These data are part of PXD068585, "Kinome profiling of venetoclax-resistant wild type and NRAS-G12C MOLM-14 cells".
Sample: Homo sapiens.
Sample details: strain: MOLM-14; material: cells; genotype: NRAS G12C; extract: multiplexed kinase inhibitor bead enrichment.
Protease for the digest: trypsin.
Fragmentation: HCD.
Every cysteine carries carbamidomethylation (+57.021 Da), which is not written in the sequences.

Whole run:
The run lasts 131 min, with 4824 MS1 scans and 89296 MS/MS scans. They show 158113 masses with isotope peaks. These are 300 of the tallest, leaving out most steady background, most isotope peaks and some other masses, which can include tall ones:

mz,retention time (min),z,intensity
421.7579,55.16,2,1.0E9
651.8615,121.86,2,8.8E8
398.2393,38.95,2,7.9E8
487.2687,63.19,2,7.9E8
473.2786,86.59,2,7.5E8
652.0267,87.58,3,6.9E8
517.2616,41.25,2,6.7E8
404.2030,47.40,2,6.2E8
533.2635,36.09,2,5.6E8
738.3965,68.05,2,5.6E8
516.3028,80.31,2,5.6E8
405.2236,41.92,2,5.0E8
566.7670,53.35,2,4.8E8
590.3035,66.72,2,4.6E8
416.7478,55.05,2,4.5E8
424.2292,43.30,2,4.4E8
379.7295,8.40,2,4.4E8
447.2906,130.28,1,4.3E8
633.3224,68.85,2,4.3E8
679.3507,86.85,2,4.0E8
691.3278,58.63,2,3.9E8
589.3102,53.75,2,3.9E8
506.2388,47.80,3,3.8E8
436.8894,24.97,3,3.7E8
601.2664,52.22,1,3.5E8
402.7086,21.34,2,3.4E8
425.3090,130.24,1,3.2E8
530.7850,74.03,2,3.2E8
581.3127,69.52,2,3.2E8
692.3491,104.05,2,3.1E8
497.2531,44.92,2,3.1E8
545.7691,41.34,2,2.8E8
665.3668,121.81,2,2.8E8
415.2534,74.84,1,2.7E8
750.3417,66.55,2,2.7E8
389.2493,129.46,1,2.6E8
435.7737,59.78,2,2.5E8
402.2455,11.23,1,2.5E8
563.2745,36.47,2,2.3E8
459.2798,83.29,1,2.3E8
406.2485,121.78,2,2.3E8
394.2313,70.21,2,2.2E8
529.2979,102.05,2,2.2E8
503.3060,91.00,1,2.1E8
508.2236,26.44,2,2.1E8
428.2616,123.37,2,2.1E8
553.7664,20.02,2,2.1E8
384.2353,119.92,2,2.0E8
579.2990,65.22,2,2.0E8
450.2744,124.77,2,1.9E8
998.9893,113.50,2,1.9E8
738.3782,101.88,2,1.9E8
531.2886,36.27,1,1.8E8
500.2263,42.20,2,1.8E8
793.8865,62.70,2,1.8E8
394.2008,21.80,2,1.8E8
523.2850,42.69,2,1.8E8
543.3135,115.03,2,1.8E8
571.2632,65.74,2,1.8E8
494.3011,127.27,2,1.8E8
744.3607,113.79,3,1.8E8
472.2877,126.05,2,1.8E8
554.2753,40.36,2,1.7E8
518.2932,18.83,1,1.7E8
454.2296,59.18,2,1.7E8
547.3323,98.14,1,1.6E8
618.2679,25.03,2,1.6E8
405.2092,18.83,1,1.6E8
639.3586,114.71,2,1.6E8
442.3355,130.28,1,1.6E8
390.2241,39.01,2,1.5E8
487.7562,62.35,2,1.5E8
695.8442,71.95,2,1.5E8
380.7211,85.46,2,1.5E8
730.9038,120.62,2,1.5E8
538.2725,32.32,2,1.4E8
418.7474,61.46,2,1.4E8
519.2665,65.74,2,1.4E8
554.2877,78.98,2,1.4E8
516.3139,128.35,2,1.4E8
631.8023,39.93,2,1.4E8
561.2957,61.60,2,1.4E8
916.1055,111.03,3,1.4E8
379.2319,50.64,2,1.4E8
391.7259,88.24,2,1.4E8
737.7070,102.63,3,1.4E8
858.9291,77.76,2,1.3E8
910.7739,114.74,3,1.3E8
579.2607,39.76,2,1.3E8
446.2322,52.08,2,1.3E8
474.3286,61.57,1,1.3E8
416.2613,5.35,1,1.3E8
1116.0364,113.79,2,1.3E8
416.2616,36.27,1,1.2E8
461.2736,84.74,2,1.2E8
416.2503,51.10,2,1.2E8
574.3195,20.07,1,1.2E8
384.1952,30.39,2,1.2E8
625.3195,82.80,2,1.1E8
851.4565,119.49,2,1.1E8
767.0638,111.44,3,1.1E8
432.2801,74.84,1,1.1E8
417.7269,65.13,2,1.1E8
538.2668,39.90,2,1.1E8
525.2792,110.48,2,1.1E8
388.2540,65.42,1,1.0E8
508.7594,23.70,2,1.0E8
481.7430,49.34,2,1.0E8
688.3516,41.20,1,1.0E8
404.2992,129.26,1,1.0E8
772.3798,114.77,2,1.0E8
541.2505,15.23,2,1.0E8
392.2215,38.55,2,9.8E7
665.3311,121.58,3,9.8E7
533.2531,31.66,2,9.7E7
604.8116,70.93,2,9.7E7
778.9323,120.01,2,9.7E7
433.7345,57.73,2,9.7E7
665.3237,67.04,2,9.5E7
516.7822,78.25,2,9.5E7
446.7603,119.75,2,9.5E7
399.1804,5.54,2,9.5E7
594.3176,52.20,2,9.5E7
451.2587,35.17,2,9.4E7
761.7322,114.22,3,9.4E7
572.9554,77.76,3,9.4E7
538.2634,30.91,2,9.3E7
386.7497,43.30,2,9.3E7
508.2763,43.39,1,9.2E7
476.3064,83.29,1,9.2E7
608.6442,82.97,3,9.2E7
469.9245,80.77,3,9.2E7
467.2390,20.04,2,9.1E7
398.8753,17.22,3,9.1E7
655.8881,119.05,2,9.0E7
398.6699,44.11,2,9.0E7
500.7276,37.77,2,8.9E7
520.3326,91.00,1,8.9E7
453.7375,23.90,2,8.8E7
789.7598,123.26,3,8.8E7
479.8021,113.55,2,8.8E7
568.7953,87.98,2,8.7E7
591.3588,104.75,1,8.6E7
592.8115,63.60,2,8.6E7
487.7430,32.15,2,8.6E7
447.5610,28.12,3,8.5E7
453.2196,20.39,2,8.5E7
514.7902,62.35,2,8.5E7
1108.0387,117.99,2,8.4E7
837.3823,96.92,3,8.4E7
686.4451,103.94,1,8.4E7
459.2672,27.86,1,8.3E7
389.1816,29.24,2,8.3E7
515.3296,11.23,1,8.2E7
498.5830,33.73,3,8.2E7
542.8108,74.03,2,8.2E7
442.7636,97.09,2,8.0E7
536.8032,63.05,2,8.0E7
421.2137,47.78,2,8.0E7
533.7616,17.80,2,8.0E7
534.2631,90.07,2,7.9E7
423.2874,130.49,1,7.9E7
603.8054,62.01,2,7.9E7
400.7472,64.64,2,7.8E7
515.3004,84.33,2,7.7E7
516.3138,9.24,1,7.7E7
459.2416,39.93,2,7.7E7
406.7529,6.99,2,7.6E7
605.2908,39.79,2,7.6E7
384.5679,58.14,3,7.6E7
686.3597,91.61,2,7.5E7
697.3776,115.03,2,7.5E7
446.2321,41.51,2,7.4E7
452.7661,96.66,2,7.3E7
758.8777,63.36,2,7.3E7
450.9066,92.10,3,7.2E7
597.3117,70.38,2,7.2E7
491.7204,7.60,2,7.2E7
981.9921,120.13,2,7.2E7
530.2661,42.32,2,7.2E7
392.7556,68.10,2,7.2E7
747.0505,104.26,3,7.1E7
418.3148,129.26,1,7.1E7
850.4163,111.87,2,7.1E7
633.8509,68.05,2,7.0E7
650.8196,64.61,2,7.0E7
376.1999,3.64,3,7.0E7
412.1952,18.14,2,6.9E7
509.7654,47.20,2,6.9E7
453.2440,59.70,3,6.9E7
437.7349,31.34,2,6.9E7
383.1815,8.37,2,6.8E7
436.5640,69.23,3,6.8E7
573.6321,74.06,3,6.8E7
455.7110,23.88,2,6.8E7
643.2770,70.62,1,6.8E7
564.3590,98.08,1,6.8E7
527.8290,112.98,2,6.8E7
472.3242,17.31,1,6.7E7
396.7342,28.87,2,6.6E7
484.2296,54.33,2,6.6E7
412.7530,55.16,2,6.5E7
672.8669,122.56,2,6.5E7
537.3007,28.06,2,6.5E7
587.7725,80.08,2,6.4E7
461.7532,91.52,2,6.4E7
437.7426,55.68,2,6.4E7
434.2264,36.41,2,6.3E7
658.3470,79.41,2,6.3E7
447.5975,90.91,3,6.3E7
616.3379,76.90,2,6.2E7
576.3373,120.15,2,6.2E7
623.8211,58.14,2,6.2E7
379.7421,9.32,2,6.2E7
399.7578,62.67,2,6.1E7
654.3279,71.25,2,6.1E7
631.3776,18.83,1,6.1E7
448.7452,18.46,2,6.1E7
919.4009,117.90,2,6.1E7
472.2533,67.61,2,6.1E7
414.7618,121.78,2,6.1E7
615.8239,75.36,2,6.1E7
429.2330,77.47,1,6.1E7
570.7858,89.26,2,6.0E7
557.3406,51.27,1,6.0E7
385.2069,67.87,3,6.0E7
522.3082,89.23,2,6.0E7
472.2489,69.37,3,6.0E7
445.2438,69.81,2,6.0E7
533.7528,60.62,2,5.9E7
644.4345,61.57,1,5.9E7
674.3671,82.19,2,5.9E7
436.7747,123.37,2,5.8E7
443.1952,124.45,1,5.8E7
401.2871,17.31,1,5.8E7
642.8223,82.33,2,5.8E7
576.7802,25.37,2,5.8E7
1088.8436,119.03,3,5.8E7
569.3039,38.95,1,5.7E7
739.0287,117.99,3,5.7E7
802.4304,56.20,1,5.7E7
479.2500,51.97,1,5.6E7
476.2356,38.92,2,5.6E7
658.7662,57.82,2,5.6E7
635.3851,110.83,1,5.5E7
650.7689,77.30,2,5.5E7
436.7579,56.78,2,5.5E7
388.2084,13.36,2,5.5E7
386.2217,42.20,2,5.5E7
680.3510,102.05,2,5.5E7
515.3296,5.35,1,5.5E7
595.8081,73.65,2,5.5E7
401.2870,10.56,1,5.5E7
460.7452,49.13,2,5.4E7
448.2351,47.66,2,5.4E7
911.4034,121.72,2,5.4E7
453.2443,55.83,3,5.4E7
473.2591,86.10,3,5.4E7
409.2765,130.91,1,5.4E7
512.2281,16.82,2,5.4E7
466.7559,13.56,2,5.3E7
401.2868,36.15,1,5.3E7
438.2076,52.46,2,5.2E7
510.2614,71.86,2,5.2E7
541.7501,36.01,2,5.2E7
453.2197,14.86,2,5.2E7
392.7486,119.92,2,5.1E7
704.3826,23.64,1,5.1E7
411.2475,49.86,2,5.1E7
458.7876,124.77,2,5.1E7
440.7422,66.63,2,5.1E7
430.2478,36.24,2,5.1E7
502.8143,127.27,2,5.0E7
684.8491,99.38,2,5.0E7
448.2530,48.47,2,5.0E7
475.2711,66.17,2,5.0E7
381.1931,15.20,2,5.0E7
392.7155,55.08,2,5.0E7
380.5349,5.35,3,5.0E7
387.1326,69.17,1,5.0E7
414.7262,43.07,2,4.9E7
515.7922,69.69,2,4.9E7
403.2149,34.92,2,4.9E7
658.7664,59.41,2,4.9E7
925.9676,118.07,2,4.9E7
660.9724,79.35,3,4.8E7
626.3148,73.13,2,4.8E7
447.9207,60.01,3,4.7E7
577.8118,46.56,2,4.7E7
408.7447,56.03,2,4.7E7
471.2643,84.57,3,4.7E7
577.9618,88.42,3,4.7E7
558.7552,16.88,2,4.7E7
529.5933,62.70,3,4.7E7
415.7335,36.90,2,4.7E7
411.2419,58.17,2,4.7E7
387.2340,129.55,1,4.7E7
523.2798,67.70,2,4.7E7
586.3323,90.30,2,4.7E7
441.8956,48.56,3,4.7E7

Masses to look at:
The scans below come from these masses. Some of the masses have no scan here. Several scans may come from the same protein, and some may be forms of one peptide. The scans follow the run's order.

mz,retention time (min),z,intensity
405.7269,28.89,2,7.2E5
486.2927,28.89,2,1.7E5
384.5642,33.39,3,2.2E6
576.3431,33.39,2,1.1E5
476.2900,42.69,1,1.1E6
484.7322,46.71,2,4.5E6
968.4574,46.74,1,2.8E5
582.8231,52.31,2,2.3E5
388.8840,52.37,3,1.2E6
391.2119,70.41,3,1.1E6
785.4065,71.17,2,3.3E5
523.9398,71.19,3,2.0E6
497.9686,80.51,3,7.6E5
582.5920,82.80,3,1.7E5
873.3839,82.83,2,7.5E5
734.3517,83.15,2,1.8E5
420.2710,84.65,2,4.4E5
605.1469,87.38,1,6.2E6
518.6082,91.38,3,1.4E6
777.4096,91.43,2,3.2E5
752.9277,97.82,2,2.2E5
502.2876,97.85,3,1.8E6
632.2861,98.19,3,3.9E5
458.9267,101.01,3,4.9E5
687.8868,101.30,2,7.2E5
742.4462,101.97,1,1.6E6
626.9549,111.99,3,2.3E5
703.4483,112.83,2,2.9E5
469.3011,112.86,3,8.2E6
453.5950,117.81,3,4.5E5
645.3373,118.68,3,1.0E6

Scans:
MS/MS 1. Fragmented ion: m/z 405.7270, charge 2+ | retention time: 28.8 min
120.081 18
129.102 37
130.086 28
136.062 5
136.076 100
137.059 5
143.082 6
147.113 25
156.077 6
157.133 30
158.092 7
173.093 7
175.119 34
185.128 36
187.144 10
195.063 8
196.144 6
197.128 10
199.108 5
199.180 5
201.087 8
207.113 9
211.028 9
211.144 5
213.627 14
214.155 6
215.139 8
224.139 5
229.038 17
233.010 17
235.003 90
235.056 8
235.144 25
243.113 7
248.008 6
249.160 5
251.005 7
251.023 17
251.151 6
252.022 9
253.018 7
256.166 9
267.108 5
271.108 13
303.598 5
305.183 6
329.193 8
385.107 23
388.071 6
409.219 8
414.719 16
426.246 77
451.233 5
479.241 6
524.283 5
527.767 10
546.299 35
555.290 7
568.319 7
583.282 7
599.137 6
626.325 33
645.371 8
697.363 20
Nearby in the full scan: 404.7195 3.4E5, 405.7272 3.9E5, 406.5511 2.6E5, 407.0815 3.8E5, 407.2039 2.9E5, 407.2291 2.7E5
Peptide: LAAEPPGR (0.99)
Identified fragments: 175.119 (y1), 329.193 (y3), 426.246 (y4), 213.627 (y4²⁺), 555.290 (y5), 626.325 (y6), 697.363 (y7), 185.128 (b2), 256.166 (b3), 158.092 (y1-NH3), 409.219 (y4-NH3), 157.133 (a2)

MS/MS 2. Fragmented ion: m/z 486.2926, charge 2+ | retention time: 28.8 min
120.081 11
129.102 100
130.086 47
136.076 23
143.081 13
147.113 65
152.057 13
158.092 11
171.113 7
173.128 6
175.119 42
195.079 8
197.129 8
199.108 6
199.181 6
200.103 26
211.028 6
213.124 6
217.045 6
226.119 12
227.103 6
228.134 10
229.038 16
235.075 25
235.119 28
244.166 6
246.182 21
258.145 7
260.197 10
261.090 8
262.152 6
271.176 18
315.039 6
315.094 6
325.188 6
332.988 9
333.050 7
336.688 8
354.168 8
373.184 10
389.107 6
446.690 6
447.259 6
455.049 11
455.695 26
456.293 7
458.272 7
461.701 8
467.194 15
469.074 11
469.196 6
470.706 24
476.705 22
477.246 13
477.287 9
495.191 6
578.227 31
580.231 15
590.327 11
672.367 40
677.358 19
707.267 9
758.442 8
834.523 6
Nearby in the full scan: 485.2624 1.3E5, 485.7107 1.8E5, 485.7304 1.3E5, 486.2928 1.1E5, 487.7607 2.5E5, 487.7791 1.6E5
Peptide: HPHIVQLK (0.98)
Identified fragments: 147.113 (y1), 260.197 (y2), 244.166 (y4²⁺), 834.523 (y7), 235.119 (b2), 129.102 (y1-H2O), 130.086 (y1-NH3), 354.168 (b3-H2O), 477.287 (precursor-H2O²⁺)

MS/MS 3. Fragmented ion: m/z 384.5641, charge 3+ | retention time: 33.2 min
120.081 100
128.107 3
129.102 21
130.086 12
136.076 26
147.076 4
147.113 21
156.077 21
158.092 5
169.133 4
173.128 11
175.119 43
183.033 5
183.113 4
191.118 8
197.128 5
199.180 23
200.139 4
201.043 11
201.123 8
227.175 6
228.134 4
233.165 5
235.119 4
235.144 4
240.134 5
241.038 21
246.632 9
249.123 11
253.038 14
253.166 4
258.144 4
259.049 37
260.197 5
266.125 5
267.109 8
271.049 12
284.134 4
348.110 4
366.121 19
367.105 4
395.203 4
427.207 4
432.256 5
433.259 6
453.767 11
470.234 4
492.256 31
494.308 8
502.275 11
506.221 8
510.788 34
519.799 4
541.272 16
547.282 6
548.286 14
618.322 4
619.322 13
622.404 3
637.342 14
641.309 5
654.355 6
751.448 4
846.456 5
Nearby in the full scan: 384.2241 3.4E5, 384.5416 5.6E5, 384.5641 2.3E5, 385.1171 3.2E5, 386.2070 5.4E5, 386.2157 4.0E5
Peptide: LSSLEKPHLK (0.95)
Identified fragments: 147.113 (y1), 260.197 (y2), 494.308 (y4), 622.404 (y5), 751.448 (y6), 519.799 (y9²⁺), 201.123 (b2), 129.102 (y1-H2O), 130.086 (y1-NH3), 183.113 (b2-H2O), 173.128 (a2)

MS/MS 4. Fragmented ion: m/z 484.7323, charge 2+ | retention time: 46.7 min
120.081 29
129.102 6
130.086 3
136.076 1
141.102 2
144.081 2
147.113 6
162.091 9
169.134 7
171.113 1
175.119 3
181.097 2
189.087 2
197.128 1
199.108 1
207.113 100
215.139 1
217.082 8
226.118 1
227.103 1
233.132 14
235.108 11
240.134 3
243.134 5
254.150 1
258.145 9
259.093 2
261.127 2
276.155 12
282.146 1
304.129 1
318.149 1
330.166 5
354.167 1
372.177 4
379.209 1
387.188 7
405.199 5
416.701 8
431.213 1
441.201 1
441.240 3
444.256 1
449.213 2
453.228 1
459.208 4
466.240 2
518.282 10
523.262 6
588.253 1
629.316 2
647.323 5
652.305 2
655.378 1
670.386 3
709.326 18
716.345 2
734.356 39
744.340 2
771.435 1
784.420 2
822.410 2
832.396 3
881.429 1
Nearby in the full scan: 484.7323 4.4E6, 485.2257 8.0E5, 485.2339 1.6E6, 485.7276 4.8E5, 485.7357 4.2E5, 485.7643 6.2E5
Peptide: SFSELEEK (0.99)
Identified fragments: 147.113 (y1), 276.155 (y2), 405.199 (y3), 518.282 (y4), 647.323 (y5), 734.356 (y6), 881.429 (y7), 235.108 (b2), 129.102 (y1-H2O), 130.086 (y1-NH3), 258.145 (y2-H2O), 387.188 (y3-H2O), 629.316 (y5-H2O), 716.345 (y6-H2O), 304.129 (b3-H2O), 207.113 (a2), 189.087 (internal-SE-CO), 215.139 (internal-EL-CO), 217.082 (internal-SE), 243.134 (internal-EL), 259.093 (internal-EE), 330.166 (internal-SEL), 354.167 (internal-ELE-H2O), 372.177 (internal-ELE), 459.208 (internal-SELE), 120.081 (F immonium)
Another precursor seems to contribute: M(+15.99)IGEGSFGR, charge 2, m/z 485.23; its peaks: 175.119 (y1), 261.127 (b2), 318.149 (b3), 379.209 (y3), 466.240 (y4), 523.262 (y5), 652.305 (y6), 709.326 (y7), 822.410 (y8)

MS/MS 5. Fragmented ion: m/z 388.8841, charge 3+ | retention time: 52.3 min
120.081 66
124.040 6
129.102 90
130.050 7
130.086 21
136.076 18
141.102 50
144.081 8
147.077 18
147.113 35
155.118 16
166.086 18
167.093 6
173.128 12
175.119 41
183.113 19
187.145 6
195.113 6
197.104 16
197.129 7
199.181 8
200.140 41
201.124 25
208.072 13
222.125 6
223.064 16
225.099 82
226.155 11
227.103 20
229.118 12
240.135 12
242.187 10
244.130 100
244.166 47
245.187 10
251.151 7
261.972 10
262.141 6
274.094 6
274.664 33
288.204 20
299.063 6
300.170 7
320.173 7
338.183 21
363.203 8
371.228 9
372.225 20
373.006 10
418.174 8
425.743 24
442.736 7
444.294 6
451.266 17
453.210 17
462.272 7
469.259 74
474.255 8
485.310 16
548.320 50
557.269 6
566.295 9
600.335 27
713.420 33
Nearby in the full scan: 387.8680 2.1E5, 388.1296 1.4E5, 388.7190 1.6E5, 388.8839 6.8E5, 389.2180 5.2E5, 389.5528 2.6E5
Peptide: NISHLDLKPQ (0.99)
Identified fragments: 147.077 (y1), 244.130 (y2), 372.225 (y3), 485.310 (y4), 600.335 (y5), 713.420 (y6), 425.743 (y7²⁺), 469.259 (y8²⁺), 130.050 (y1-NH3), 227.103 (y2-NH3), 200.140 (a2), 320.173 (internal-ISH-H2O), 338.183 (internal-ISH), 451.266 (internal-ISHL), 453.210 (internal-SHLD)

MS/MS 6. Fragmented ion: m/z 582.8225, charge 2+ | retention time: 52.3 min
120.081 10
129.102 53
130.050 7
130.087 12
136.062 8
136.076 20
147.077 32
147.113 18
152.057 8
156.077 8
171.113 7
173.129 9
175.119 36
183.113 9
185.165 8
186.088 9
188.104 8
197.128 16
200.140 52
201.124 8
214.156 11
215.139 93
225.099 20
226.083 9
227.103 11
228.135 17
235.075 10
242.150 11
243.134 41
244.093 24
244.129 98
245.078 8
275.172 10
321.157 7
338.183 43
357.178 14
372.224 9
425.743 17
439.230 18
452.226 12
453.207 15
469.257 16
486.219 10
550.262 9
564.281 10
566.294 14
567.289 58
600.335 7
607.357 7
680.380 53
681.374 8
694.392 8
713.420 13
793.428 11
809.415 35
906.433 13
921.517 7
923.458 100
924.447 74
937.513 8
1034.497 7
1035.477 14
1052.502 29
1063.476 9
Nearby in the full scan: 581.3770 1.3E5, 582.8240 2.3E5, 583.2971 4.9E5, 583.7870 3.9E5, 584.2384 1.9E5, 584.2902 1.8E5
Same neutral mass as scan 5, at another charge and at about the same time. The peaks in common include scan 5's y1, y2, y3, y5, y6, y7²⁺ and y8²⁺.
Peptide: NISHLDLKPQ (0.99)
Identified fragments: 147.077 (y1), 244.129 (y2), 372.224 (y3), 600.335 (y5), 713.420 (y6), 425.743 (y7²⁺), 937.513 (y8), 469.257 (y8²⁺), 228.135 (b2), 452.226 (b4), 793.428 (b7), 921.517 (b8), 130.050 (y1-NH3), 227.103 (y2-NH3), 200.140 (a2), 338.183 (internal-ISH), 453.207 (internal-SHLD)

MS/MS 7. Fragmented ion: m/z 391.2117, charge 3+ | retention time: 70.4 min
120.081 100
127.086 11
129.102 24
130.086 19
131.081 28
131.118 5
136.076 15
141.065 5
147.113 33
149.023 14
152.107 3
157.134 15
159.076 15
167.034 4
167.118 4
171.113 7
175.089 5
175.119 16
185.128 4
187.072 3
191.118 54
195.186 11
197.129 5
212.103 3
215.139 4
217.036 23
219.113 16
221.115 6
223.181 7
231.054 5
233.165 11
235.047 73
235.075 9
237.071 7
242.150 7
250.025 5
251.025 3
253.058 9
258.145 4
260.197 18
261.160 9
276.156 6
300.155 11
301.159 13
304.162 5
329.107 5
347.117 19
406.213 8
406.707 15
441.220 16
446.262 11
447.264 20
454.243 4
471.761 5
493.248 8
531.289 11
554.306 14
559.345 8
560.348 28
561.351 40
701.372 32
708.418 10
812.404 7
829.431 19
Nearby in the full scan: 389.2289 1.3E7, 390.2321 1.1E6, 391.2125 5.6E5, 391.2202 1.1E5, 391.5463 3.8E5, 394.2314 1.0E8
Peptide: ASALQFLHER (0.99)
Identified fragments: 175.119 (y1), 304.162 (y2), 441.220 (y3), 221.115 (y3²⁺), 554.306 (y4), 701.372 (y5), 829.431 (y6), 471.761 (y7²⁺), 159.076 (b2), 812.404 (y6-NH3), 406.213 (y6-H2O²⁺), 406.707 (y6-NH3²⁺), 141.065 (b2-H2O), 212.103 (b3-H2O), 131.081 (a2), 120.081 (F immonium)

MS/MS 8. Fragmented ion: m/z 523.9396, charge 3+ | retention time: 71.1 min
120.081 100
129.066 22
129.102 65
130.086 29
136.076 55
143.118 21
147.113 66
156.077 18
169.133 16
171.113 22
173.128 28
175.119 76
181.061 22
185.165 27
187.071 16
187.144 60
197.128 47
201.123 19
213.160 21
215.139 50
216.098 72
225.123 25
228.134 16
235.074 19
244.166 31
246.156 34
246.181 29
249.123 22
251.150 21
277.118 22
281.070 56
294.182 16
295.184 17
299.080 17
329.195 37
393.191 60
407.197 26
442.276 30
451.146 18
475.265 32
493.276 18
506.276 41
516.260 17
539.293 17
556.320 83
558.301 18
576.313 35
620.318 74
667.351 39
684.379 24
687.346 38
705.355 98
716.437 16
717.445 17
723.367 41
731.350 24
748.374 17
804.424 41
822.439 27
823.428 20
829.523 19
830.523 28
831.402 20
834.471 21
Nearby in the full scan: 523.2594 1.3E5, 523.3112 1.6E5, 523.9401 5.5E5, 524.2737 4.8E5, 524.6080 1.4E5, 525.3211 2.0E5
Peptide: ELLHTEVQNLM(+15.99)AR (0.99)
Identified fragments: 175.119 (y1), 246.156 (y2), 393.191 (y3), 506.276 (y4), 620.318 (y5), 748.374 (y6), 493.276 (b4), 723.367 (b6), 822.439 (b7), 329.195 (y3-CH4SO), 442.276 (y4-CH4SO), 556.320 (y5-CH4SO), 684.379 (y6-CH4SO), 731.350 (y6-NH3), 225.123 (b2-H2O), 475.265 (b4-H2O), 576.313 (b5-H2O), 705.355 (b6-H2O), 804.424 (b7-H2O), 215.139 (a2)

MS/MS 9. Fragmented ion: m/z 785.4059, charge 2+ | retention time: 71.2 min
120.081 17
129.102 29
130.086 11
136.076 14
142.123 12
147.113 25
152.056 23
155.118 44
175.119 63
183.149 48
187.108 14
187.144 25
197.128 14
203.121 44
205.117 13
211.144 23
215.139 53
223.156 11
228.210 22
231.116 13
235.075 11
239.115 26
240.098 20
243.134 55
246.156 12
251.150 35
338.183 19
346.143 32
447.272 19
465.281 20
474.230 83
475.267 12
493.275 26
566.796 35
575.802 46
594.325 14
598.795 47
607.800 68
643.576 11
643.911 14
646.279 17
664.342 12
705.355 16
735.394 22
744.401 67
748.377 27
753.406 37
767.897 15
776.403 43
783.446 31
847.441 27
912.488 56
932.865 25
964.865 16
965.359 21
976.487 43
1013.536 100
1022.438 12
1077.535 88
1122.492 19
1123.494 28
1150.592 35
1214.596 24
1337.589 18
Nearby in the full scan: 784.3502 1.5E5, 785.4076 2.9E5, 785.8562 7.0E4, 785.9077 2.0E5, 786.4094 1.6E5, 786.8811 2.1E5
Same neutral mass as scan 8, in a different charge state and at about the same time. The peaks in common include scan 8's b4, y1, y2 and y6.
Peptide: ELLHTEVQNLM(+15.99)AR (0.99)
Identified fragments: 175.119 (y1), 246.156 (y2), 748.377 (y6), 847.441 (y7), 976.487 (y8), 1077.535 (y9), 1214.596 (y10), 607.800 (y10²⁺), 664.342 (y11²⁺), 243.134 (b2), 493.275 (b4), 594.325 (b5), 783.446 (y7-CH4SO), 912.488 (y8-CH4SO), 1013.536 (y9-CH4SO), 1150.592 (y10-CH4SO), 575.802 (y10-CH4SO²⁺), 598.795 (y10-H2O²⁺), 475.267 (b4-H2O), 705.355 (b6-H2O), 215.139 (a2), 465.281 (a4), 753.406 (precursor-CH4SO²⁺), 776.403 (precursor-H2O²⁺)

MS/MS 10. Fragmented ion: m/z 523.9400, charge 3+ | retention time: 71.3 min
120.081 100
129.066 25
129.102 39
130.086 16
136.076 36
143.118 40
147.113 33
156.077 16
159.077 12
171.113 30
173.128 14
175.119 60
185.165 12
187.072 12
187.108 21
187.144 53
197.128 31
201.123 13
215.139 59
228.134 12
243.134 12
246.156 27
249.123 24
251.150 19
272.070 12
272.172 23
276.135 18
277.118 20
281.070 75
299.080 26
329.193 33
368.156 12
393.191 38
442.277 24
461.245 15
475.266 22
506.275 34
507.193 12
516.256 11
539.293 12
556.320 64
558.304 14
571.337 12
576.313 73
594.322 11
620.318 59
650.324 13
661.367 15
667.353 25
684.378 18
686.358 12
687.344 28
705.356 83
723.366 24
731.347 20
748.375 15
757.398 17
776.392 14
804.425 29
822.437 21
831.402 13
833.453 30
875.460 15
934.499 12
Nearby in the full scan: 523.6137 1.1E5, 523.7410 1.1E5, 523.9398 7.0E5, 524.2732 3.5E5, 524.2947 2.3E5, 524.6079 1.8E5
The same neutral mass as scan 9, in a different charge state and at about the same time. Recurring here: scan 9's b2, b5, y1, y2 and y6.
Peptide: ELLHTEVQNLM(+15.99)AR (0.99)
Identified fragments: 175.119 (y1), 246.156 (y2), 393.191 (y3), 506.275 (y4), 620.318 (y5), 748.375 (y6), 243.134 (b2), 594.322 (b5), 723.366 (b6), 822.437 (b7), 329.193 (y3-CH4SO), 442.277 (y4-CH4SO), 556.320 (y5-CH4SO), 684.378 (y6-CH4SO), 731.347 (y6-NH3), 475.266 (b4-H2O), 576.313 (b5-H2O), 705.356 (b6-H2O), 804.425 (b7-H2O), 215.139 (a2), 368.156 (internal-HTE)

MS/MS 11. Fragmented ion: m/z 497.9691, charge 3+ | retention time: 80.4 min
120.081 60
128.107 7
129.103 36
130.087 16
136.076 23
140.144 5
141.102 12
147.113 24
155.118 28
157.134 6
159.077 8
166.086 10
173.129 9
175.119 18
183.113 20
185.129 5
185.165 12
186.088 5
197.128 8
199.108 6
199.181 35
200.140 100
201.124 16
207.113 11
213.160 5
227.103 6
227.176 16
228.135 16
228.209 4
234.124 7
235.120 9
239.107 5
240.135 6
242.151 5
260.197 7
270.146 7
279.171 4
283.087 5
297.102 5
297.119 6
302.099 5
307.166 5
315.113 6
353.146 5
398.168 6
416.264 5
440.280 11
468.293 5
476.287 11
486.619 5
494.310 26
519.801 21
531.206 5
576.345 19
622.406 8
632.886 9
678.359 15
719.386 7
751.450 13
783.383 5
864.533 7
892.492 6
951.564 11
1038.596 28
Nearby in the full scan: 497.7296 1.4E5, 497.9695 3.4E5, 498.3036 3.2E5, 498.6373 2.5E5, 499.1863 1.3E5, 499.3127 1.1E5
Compared with scan 3, this peptide measures about 340.22 Da heavier. The peaks in common include that scan's y1, y2, y4, y5, y6 and y9²⁺.
Peptide: NILLSSLEKPHLK (0.99)
Identified fragments: 147.113 (y1), 260.197 (y2), 494.310 (y4), 622.406 (y5), 751.450 (y6), 864.533 (y7), 951.564 (y8), 476.287 (y8²⁺), 1038.596 (y9), 519.801 (y9²⁺), 576.345 (y10²⁺), 632.886 (y11²⁺), 228.135 (b2), 129.103 (y1-H2O), 130.087 (y1-NH3), 200.140 (a2)

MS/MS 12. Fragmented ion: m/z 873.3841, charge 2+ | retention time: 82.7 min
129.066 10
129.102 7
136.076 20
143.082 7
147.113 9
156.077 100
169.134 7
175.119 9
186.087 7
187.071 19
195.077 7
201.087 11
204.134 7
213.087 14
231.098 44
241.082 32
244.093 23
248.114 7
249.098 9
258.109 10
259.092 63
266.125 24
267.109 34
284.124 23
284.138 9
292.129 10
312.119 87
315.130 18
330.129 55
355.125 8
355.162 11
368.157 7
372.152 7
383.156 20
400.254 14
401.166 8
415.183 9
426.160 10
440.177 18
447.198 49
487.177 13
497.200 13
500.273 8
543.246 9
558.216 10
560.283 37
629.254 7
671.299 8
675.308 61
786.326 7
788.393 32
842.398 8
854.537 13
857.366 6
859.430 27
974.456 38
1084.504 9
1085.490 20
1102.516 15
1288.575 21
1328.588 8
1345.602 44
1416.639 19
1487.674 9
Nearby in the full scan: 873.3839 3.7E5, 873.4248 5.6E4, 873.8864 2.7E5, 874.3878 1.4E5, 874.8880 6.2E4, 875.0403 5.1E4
Peptide: EEAAGGEQDALDLYQH (0.99)
Identified fragments: 156.077 (y1), 284.138 (y2), 447.198 (y3), 560.283 (y4), 675.308 (y5), 788.393 (y6), 859.430 (y7), 974.456 (y8), 1102.516 (y9), 1288.575 (y11), 1345.602 (y12), 1416.639 (y13), 1487.674 (y14), 259.092 (b2), 330.129 (b3), 401.166 (b4), 266.125 (y2-H2O), 267.109 (y2-NH3), 842.398 (y7-NH3), 1084.504 (y9-H2O), 1085.490 (y9-NH3), 241.082 (b2-H2O), 312.119 (b3-H2O), 383.156 (b4-H2O), 440.177 (b5-H2O), 497.200 (b6-H2O), 231.098 (a2), 129.066 (internal-AG), 143.082 (internal-AA), 186.087 (internal-AGG), 187.071 (internal-GE), 201.087 (internal-EA), 244.093 (internal-QD), 258.109 (internal-EQ), 292.129 (internal-YQ), 315.130 (internal-GEQ), 372.152 (internal-GGEQ), 415.183 (internal-DALD), 136.076 (Y immonium)

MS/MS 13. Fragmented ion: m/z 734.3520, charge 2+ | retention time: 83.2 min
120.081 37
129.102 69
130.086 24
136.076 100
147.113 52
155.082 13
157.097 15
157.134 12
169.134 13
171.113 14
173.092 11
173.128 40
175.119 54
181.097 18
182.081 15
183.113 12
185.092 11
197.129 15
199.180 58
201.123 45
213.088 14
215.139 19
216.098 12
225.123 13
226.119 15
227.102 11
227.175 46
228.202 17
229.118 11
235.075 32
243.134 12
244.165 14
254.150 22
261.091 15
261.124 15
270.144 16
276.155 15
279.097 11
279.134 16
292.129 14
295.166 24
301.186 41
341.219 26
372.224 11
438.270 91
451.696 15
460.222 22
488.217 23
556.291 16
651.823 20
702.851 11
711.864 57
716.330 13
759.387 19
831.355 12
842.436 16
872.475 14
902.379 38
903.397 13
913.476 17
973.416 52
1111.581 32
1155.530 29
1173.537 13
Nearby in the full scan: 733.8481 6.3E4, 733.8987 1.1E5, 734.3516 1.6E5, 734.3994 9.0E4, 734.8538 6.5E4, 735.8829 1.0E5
Peptide: KDQEGDSAAALSLY (0.85)
Identified fragments: 182.081 (y1), 295.166 (y2), 831.355 (b8), 902.379 (b9), 451.696 (b9²⁺), 973.416 (b10), 1173.537 (b12), 226.119 (b2-H2O), 227.102 (b2-NH3), 1155.530 (b12-H2O), 136.076 (Y immonium)

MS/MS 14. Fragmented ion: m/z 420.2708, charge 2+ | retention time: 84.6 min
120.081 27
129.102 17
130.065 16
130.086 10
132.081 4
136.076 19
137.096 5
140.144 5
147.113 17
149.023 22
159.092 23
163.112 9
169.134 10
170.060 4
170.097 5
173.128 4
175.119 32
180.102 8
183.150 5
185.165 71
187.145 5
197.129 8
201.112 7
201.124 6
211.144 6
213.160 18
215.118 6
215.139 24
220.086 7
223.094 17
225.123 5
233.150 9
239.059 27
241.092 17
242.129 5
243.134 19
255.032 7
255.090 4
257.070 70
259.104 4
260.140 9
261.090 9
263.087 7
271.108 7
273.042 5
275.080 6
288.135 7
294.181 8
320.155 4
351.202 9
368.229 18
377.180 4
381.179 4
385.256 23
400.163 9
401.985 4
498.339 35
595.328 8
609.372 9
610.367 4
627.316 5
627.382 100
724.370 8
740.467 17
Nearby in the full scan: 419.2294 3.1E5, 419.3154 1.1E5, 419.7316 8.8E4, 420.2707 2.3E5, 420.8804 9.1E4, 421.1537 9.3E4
Peptide: VIELPLR (0.99)
Identified fragments: 175.119 (y1), 385.256 (y3), 498.339 (y4), 627.382 (y5), 740.467 (y6), 213.160 (b2), 368.229 (y3-NH3), 609.372 (y5-H2O), 185.165 (a2)

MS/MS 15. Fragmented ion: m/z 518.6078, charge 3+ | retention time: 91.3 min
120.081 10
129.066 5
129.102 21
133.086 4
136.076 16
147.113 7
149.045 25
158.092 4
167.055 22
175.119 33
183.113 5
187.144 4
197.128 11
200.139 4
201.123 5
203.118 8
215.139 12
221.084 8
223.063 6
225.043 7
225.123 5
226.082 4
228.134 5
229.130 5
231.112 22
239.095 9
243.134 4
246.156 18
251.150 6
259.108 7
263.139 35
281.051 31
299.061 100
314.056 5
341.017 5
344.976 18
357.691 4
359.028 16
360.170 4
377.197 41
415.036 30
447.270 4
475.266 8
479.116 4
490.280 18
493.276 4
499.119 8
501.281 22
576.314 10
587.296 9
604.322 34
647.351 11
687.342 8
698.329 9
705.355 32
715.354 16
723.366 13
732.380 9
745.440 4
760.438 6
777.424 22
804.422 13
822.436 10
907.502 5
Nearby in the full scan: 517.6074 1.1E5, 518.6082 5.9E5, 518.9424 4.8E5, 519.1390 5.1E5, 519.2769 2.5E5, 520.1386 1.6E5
Relative to scan 8, the neutral mass is about 16.00 Da lighter. Shared peaks include scan 8's b4, b6, b7, y1 and y2. Shifted by that mass: that scan's y3 to 377.197, y4 to 490.280, y5 to 604.322, y6 to 732.380.
Peptide: ELLHTEVQNLMAR (0.99)
Identified fragments: 175.119 (y1), 246.156 (y2), 377.197 (y3), 490.280 (y4), 604.322 (y5), 732.380 (y6), 243.134 (b2), 493.276 (b4), 723.366 (b6), 822.436 (b7), 158.092 (y1-NH3), 229.130 (y2-NH3), 360.170 (y3-NH3), 587.296 (y5-NH3), 715.354 (y6-NH3), 225.123 (b2-H2O), 475.266 (b4-H2O), 576.314 (b5-H2O), 705.355 (b6-H2O), 804.422 (b7-H2O), 215.139 (a2)

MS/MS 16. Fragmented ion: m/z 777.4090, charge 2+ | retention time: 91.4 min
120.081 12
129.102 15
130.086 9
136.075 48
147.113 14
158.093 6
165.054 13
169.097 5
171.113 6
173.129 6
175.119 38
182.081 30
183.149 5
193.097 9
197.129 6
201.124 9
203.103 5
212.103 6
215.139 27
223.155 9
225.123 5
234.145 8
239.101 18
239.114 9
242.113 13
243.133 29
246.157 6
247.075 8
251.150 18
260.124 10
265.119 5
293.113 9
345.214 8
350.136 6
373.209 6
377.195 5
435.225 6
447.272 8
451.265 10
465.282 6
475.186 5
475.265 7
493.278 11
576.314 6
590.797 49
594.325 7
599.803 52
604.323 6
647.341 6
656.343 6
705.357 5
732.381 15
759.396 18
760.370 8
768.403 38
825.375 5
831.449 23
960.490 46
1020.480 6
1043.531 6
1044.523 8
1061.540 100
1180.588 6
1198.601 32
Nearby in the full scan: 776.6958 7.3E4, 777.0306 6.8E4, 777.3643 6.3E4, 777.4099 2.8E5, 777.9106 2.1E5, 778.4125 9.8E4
Same neutral mass as scan 15, in a different charge state and at about the same time. The peaks in common include that scan's b2, b4, y1, y2, y3, y5 and y6.
Peptide: ELLHTEVQNLMAR (0.99)
Identified fragments: 175.119 (y1), 246.157 (y2), 377.195 (y3), 604.323 (y5), 732.381 (y6), 831.449 (y7), 960.490 (y8), 1061.540 (y9), 1198.601 (y10), 599.803 (y10²⁺), 656.343 (y11²⁺), 243.133 (b2), 493.278 (b4), 594.325 (b5), 158.093 (y1-NH3), 1043.531 (y9-H2O), 1180.588 (y10-H2O), 590.797 (y10-H2O²⁺), 647.341 (y11-H2O²⁺), 225.123 (b2-H2O), 475.265 (b4-H2O), 576.314 (b5-H2O), 705.357 (b6-H2O), 215.139 (a2), 465.282 (a4), 768.403 (precursor-H2O²⁺), 223.155 (internal-LH-CO), 239.114 (internal-HT), 251.150 (internal-LH)

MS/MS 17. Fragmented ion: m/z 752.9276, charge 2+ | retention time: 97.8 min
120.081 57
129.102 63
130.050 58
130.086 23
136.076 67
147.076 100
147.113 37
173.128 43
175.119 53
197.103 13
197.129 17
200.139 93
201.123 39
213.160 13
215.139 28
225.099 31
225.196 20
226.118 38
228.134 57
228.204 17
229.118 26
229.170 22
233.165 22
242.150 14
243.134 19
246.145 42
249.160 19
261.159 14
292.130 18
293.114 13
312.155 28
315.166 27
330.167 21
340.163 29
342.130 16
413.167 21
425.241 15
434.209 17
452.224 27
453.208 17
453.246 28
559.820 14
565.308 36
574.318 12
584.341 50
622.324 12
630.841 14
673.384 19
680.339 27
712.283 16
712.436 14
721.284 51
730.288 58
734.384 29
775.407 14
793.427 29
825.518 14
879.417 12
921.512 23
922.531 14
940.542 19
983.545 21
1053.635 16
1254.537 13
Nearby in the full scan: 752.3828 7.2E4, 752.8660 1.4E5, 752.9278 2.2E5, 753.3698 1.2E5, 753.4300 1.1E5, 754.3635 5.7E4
Against scan 5, this peptide measures about 340.21 Da heavier. Shifted by that mass: that scan's y2 to 584.341 (y5 here), y3 to 712.436 (y6 here), y4 to 825.518 (y7 here), y5 to 940.542 (y8 here), y6 to 1053.635 (y9 here).
Peptide: NISHLDLKPQNIL (0.99)
Identified fragments: 584.341 (y5), 712.436 (y6), 825.518 (y7), 940.542 (y8), 1053.635 (y9), 228.134 (b2), 315.166 (b3), 452.224 (b4), 565.308 (b5), 680.339 (b6), 793.427 (b7), 921.512 (b8), 630.841 (b11²⁺), 922.531 (y8-H2O), 434.209 (b4-H2O), 775.407 (b7-H2O), 622.324 (b11-NH3²⁺), 200.139 (a2), 340.163 (internal-PQN), 453.208 (internal-SHLD), 453.246 (internal-PQNI)

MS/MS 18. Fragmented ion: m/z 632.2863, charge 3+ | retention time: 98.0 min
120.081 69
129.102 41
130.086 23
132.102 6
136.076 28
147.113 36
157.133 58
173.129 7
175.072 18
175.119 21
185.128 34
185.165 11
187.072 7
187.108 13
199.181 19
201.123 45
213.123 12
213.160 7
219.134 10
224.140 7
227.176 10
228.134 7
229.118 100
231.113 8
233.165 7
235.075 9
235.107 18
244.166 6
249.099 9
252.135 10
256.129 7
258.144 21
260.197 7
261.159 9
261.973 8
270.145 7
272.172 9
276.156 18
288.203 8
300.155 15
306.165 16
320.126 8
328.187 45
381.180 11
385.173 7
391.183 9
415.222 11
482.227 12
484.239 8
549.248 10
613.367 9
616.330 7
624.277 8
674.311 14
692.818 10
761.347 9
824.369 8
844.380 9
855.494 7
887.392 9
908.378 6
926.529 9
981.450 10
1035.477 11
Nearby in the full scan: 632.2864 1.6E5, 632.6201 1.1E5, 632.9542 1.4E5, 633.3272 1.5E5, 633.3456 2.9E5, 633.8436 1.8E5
Peptide: LADFGFAQHM(+15.99)SPWDEK (0.99)
Identified fragments: 147.113 (y1), 276.156 (y2), 391.183 (y3), 674.311 (y5), 761.347 (y6), 381.180 (y6²⁺), 908.378 (y7), 185.128 (b2), 300.155 (b3), 129.102 (y1-H2O), 130.086 (y1-NH3), 258.144 (y2-H2O), 844.380 (y7-CH4SO), 157.133 (a2), 320.126 (internal-DFG), 120.081 (F immonium)

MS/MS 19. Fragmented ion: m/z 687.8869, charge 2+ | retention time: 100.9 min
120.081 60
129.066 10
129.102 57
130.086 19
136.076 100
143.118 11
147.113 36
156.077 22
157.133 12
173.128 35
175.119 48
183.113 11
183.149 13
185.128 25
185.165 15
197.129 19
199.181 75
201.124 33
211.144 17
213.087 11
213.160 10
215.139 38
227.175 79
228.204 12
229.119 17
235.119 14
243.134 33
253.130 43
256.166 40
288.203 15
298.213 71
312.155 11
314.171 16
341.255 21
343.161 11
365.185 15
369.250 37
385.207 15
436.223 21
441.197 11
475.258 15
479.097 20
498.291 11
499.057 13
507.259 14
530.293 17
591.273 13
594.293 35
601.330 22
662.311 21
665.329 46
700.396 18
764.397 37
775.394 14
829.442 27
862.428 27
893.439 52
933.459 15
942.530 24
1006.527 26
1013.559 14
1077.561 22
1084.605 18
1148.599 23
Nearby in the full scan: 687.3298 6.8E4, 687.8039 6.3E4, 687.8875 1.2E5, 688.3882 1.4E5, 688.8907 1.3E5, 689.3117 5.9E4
Peptide: LLAALEVASAAM(+15.99)AK (0.99)
Identified fragments: 147.113 (y1), 365.185 (y3), 436.223 (y4), 507.259 (y5), 594.293 (y6), 665.329 (y7), 764.397 (y8), 893.439 (y9), 1006.527 (y10), 1077.561 (y11), 1148.599 (y12), 227.175 (b2), 298.213 (b3), 369.250 (b4), 129.102 (y1-H2O), 130.086 (y1-NH3), 201.124 (y2-NH3), 530.293 (y6-CH4SO), 601.330 (y7-CH4SO), 700.396 (y8-CH4SO), 829.442 (y9-CH4SO), 942.530 (y10-CH4SO), 1013.559 (y11-CH4SO), 1084.605 (y12-CH4SO), 199.181 (a2), 341.255 (a4), 256.166 (internal-LAA), 314.171 (internal-ALE), 385.207 (internal-AALE)

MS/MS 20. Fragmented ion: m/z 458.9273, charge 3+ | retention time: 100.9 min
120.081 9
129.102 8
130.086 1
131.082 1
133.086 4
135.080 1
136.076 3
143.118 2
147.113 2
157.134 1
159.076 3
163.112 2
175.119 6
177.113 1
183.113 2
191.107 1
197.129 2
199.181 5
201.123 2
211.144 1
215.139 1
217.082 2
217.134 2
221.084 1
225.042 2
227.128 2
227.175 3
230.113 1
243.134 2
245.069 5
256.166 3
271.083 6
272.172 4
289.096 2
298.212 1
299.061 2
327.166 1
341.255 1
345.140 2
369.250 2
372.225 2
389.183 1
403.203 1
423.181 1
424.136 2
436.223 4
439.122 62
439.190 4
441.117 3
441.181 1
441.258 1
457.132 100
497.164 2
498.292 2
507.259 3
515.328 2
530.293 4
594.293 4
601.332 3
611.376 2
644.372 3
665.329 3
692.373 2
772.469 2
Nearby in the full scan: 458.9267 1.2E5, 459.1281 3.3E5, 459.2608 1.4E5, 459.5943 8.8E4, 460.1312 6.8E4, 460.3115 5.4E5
The same neutral mass as scan 19, at another charge and at about the same time. Shared peaks include that scan's b2, b3, b4, y1, y4, y5, y6 and y7.
Peptide: LLAALEVASAAM(+15.99)AK (0.90)
Identified fragments: 147.113 (y1), 436.223 (y4), 507.259 (y5), 594.293 (y6), 665.329 (y7), 227.175 (b2), 298.212 (b3), 369.250 (b4), 611.376 (b6), 129.102 (y1-H2O), 130.086 (y1-NH3), 201.123 (y2-NH3), 372.225 (y4-CH4SO), 530.293 (y6-CH4SO), 601.332 (y7-CH4SO), 199.181 (a2), 341.255 (a4)

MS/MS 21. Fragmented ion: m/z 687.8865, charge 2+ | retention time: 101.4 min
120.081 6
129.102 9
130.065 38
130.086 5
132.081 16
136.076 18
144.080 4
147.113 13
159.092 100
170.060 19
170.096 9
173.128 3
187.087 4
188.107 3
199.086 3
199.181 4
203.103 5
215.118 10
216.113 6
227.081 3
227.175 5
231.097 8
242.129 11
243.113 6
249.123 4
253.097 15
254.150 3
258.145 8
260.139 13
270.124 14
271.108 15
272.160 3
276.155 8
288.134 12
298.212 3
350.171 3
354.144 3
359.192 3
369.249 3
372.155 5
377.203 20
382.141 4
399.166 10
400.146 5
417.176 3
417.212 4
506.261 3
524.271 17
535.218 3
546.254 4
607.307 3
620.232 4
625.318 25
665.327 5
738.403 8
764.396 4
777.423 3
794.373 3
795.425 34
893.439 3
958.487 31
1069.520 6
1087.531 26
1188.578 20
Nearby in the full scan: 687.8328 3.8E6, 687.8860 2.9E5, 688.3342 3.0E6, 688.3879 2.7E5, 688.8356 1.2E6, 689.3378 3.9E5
Same precursor as scan 19. Shared peaks include scan 19's b2, b3, b4, y1, y7, y8 and y9.
Peptide: LLAALEVASAAM(+15.99)AK (0.90)
Identified fragments: 147.113 (y1), 665.327 (y7), 764.396 (y8), 893.439 (y9), 227.175 (b2), 298.212 (b3), 369.249 (b4), 129.102 (y1-H2O), 130.086 (y1-NH3), 199.181 (a2)
Another precursor seems to contribute: WTEYGLTFTEK, charge 2, m/z 687.83; its peaks: 276.155 (y2), 288.134 (b2), 377.203 (y3), 417.176 (b3), 524.271 (y4), 625.318 (y5), 738.403 (y6), 795.425 (y7), 958.487 (y8), 1087.531 (y9), 1188.578 (y10)

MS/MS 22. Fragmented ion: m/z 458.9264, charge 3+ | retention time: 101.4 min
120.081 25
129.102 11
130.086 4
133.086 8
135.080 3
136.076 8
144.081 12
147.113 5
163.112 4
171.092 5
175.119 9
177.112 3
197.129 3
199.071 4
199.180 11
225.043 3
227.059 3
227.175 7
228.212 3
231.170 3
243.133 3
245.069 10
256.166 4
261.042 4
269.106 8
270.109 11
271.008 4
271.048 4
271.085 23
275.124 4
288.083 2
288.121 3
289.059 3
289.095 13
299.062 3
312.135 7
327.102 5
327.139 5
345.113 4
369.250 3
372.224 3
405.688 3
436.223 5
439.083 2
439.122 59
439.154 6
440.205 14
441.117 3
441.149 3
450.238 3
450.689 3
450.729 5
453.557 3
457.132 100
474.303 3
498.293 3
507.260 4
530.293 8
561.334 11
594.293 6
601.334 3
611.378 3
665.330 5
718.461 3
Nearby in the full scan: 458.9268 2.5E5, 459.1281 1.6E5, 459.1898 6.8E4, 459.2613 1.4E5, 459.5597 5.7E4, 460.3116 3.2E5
Same neutral mass as scan 21, in a different charge state and at about the same time. Shared peaks include that scan's b2, b4, y1 and y7.
Peptide: LLAALEVASAAM(+15.99)AK (0.90)
Identified fragments: 147.113 (y1), 436.223 (y4), 507.260 (y5), 594.293 (y6), 665.330 (y7), 227.175 (b2), 369.250 (b4), 611.378 (b6), 129.102 (y1-H2O), 130.086 (y1-NH3), 372.224 (y4-CH4SO), 530.293 (y6-CH4SO), 601.334 (y7-CH4SO), 199.180 (a2)

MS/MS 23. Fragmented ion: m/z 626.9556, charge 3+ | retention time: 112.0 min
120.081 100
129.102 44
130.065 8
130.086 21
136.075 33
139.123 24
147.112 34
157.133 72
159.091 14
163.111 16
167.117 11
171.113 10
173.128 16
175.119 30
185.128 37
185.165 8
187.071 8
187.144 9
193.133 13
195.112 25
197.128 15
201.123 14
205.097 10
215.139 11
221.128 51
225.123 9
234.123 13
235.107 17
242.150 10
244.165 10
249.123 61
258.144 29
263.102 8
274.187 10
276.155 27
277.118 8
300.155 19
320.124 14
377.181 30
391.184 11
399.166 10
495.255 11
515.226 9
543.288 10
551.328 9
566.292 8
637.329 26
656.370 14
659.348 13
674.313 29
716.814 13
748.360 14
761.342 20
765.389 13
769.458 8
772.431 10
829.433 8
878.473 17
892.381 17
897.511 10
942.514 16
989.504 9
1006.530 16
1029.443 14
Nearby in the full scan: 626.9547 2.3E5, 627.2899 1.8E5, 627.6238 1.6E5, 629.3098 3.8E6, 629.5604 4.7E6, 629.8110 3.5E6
Relative to scan 18, this peptide measures about 15.99 Da lighter. The peaks in common include that scan's b2, b3, y1, y2, y3, y5 and y6. Shifted by that mass: scan 18's y7 to 892.381.
Peptide: LADFGFAQHMSPWDEK (0.99)
Identified fragments: 147.112 (y1), 276.155 (y2), 391.184 (y3), 674.313 (y5), 761.342 (y6), 892.381 (y7), 1029.443 (y8), 515.226 (y8²⁺), 716.814 (y12²⁺), 185.128 (b2), 300.155 (b3), 129.102 (y1-H2O), 130.086 (y1-NH3), 258.144 (y2-H2O), 167.117 (b2-H2O), 157.133 (a2), 320.124 (internal-DFG), 399.166 (internal-PWD), 120.081 (F immonium), 159.091 (W immonium)

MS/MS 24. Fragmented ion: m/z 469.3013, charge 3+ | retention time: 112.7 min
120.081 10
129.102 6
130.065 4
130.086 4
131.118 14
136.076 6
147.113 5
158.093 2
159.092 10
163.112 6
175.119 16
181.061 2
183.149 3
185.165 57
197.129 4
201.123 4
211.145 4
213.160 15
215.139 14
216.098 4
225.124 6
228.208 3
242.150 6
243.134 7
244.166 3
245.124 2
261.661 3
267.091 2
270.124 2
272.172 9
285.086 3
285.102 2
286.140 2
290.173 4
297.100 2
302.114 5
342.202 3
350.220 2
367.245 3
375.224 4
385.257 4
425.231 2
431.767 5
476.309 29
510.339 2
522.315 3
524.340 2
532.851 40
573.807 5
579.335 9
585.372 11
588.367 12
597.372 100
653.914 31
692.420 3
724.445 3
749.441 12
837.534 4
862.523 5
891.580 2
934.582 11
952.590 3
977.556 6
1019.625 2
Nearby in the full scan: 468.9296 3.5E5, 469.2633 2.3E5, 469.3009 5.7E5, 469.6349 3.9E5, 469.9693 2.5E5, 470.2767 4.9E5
Peptide: VIELPLRPLLSR (0.99)
Identified fragments: 175.119 (y1), 585.372 (y5), 476.309 (y8²⁺), 532.851 (y9²⁺), 597.372 (y10²⁺), 653.914 (y11²⁺), 213.160 (b2), 342.202 (b3), 158.093 (y1-NH3), 245.124 (y2-NH3), 724.445 (y6-NH3), 837.534 (y7-NH3), 934.582 (y8-NH3), 524.340 (y9-NH3²⁺), 588.367 (y10-H2O²⁺), 185.165 (a2), 183.149 (internal-LP-CO), 201.123 (internal-LS), 211.145 (internal-LP), 215.139 (internal-IE-CO), 225.124 (internal-IE-H2O), 243.134 (internal-IE), 367.245 (internal-PLR)
Another precursor seems to contribute: LQWDLGLGHLPR, charge 3, m/z 468.93; its peaks: 242.150 (b2), 272.172 (y2), 385.257 (y3), 522.315 (y4), 579.335 (y5), 692.420 (y6), 749.441 (y7), 862.523 (y8), 977.556 (y9)

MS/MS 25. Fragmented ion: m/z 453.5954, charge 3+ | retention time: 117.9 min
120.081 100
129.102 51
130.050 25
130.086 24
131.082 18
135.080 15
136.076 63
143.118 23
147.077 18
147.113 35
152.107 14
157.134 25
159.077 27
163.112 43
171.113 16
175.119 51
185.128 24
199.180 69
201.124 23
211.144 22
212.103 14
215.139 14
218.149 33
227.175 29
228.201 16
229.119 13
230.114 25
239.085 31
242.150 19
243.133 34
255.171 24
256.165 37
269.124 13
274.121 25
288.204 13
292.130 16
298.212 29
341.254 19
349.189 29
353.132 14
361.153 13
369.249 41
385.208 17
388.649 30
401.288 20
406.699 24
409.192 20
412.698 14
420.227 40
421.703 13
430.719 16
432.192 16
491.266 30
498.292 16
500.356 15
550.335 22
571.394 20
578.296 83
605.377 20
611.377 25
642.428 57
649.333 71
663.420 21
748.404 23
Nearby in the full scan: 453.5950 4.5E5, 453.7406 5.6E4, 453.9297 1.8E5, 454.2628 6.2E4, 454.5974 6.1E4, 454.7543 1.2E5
Relative to scan 22, the neutral mass is about 15.99 Da lighter. Recurring here: scan 22's b2, b4, b6 and y1. Shifted by that mass: that scan's y4 to 420.227, y5 to 491.266, y6 to 578.296, y7 to 649.333.
Peptide: LLAALEVASAAMAK (0.99)
Identified fragments: 147.113 (y1), 218.149 (y2), 349.189 (y3), 420.227 (y4), 491.266 (y5), 578.296 (y6), 649.333 (y7), 748.404 (y8), 227.175 (b2), 298.212 (b3), 369.249 (b4), 611.377 (b6), 129.102 (y1-H2O), 130.086 (y1-NH3), 201.124 (y2-NH3), 199.180 (a2), 341.254 (a4), 212.103 (internal-ASA-H2O), 230.114 (internal-ASA), 256.165 (internal-LAA), 274.121 (internal-AAM), 361.153 (internal-SAAM), 385.208 (internal-AALE)

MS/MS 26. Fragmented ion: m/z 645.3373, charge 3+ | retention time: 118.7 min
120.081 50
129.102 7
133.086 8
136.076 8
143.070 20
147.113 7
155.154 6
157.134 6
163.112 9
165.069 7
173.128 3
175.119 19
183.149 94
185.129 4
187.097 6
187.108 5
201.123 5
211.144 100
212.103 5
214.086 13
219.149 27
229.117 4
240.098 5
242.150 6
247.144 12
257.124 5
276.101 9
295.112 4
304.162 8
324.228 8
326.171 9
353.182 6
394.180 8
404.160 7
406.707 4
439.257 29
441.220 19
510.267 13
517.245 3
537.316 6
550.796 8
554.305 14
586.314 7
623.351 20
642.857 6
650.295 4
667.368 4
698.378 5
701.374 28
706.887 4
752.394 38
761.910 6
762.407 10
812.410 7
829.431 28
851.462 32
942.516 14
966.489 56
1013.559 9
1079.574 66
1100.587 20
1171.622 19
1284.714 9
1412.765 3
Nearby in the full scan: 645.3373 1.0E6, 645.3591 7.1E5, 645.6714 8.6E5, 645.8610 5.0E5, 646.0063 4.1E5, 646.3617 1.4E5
Relative to scan 7, this peptide measures about 762.38 Da heavier. Recurring here: scan 7's y1, y2, y3, y4, y5 and y6.
Peptide: VFM(+15.99)QQLASALQFLHER (0.99)
Identified fragments: 175.119 (y1), 304.162 (y2), 441.220 (y3), 554.305 (y4), 701.374 (y5), 829.431 (y6), 942.516 (y7), 1013.559 (y8), 1100.587 (y9), 550.796 (y9²⁺), 1171.622 (y10), 586.314 (y10²⁺), 1284.714 (y11), 642.857 (y11²⁺), 1412.765 (y12), 706.887 (y12²⁺), 247.144 (b2), 394.180 (b3), 650.295 (b5), 812.410 (y6-NH3), 406.707 (y6-NH3²⁺), 698.378 (y12-NH3²⁺), 761.910 (y13-H2O²⁺), 762.407 (y13-NH3²⁺), 219.149 (a2), 404.160 (internal-M(+15.99)QQ), 517.245 (internal-M(+15.99)QQL), 120.081 (F immonium)

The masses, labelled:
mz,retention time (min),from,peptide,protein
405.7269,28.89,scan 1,LAAEPPGR,ULK3
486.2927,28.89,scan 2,HPHIVQLK,ULK3
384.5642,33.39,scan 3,LSSLEKPHLK,ULK3
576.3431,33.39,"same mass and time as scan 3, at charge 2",LSSLEKPHLK,ULK3
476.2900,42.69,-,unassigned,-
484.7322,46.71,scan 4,SFSELEEK,ULK3
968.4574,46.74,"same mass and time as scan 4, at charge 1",SFSELEEK,ULK3
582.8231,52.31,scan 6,NISHLDLKPQ,ULK3
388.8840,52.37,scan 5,NISHLDLKPQ,ULK3
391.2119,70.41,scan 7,ASALQFLHER,ULK3
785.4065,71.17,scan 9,ELLHTEVQNLM(+15.99)AR,ULK3
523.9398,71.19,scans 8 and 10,ELLHTEVQNLM(+15.99)AR,ULK3
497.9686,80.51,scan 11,NILLSSLEKPHLK,ULK3
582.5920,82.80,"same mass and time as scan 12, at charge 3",EEAAGGEQDALDLYQH,ULK3
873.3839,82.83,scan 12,EEAAGGEQDALDLYQH,ULK3
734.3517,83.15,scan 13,KDQEGDSAAALSLY,ULK3
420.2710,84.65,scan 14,VIELPLR,ULK3
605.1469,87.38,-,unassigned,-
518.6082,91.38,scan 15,ELLHTEVQNLMAR,ULK3
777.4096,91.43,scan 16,ELLHTEVQNLMAR,ULK3
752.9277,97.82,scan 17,NISHLDLKPQNIL,ULK3
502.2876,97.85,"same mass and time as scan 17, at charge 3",NISHLDLKPQNIL,ULK3
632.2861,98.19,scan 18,LADFGFAQHM(+15.99)SPWDEK,ULK3
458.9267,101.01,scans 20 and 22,LLAALEVASAAM(+15.99)AK,ULK3
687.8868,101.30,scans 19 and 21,LLAALEVASAAM(+15.99)AK,ULK3
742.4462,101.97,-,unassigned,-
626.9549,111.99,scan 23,LADFGFAQHMSPWDEK,ULK3
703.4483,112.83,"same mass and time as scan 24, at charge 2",VIELPLRPLLSR,ULK3
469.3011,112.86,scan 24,VIELPLRPLLSR,ULK3
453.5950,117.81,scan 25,LLAALEVASAAMAK,ULK3
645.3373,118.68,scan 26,VFM(+15.99)QQLASALQFLHER,ULK3

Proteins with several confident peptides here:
- Scans 1, 2, 3, 4, 5, 6, 7, 8, 9, 10, 11, 12, 13, 14, 15, 16, 17, 18, 19, 20, 21, 22, 23, 24, 25 and 26: 16 peptides of Serine/threonine-protein kinase ULK3 (ULK3, Q6PHR2). These scans cover residues 71-78, 116-170, 217-224, 230-241, 294-307, 376-405, 414-421 and 424-436 of its 472 residues.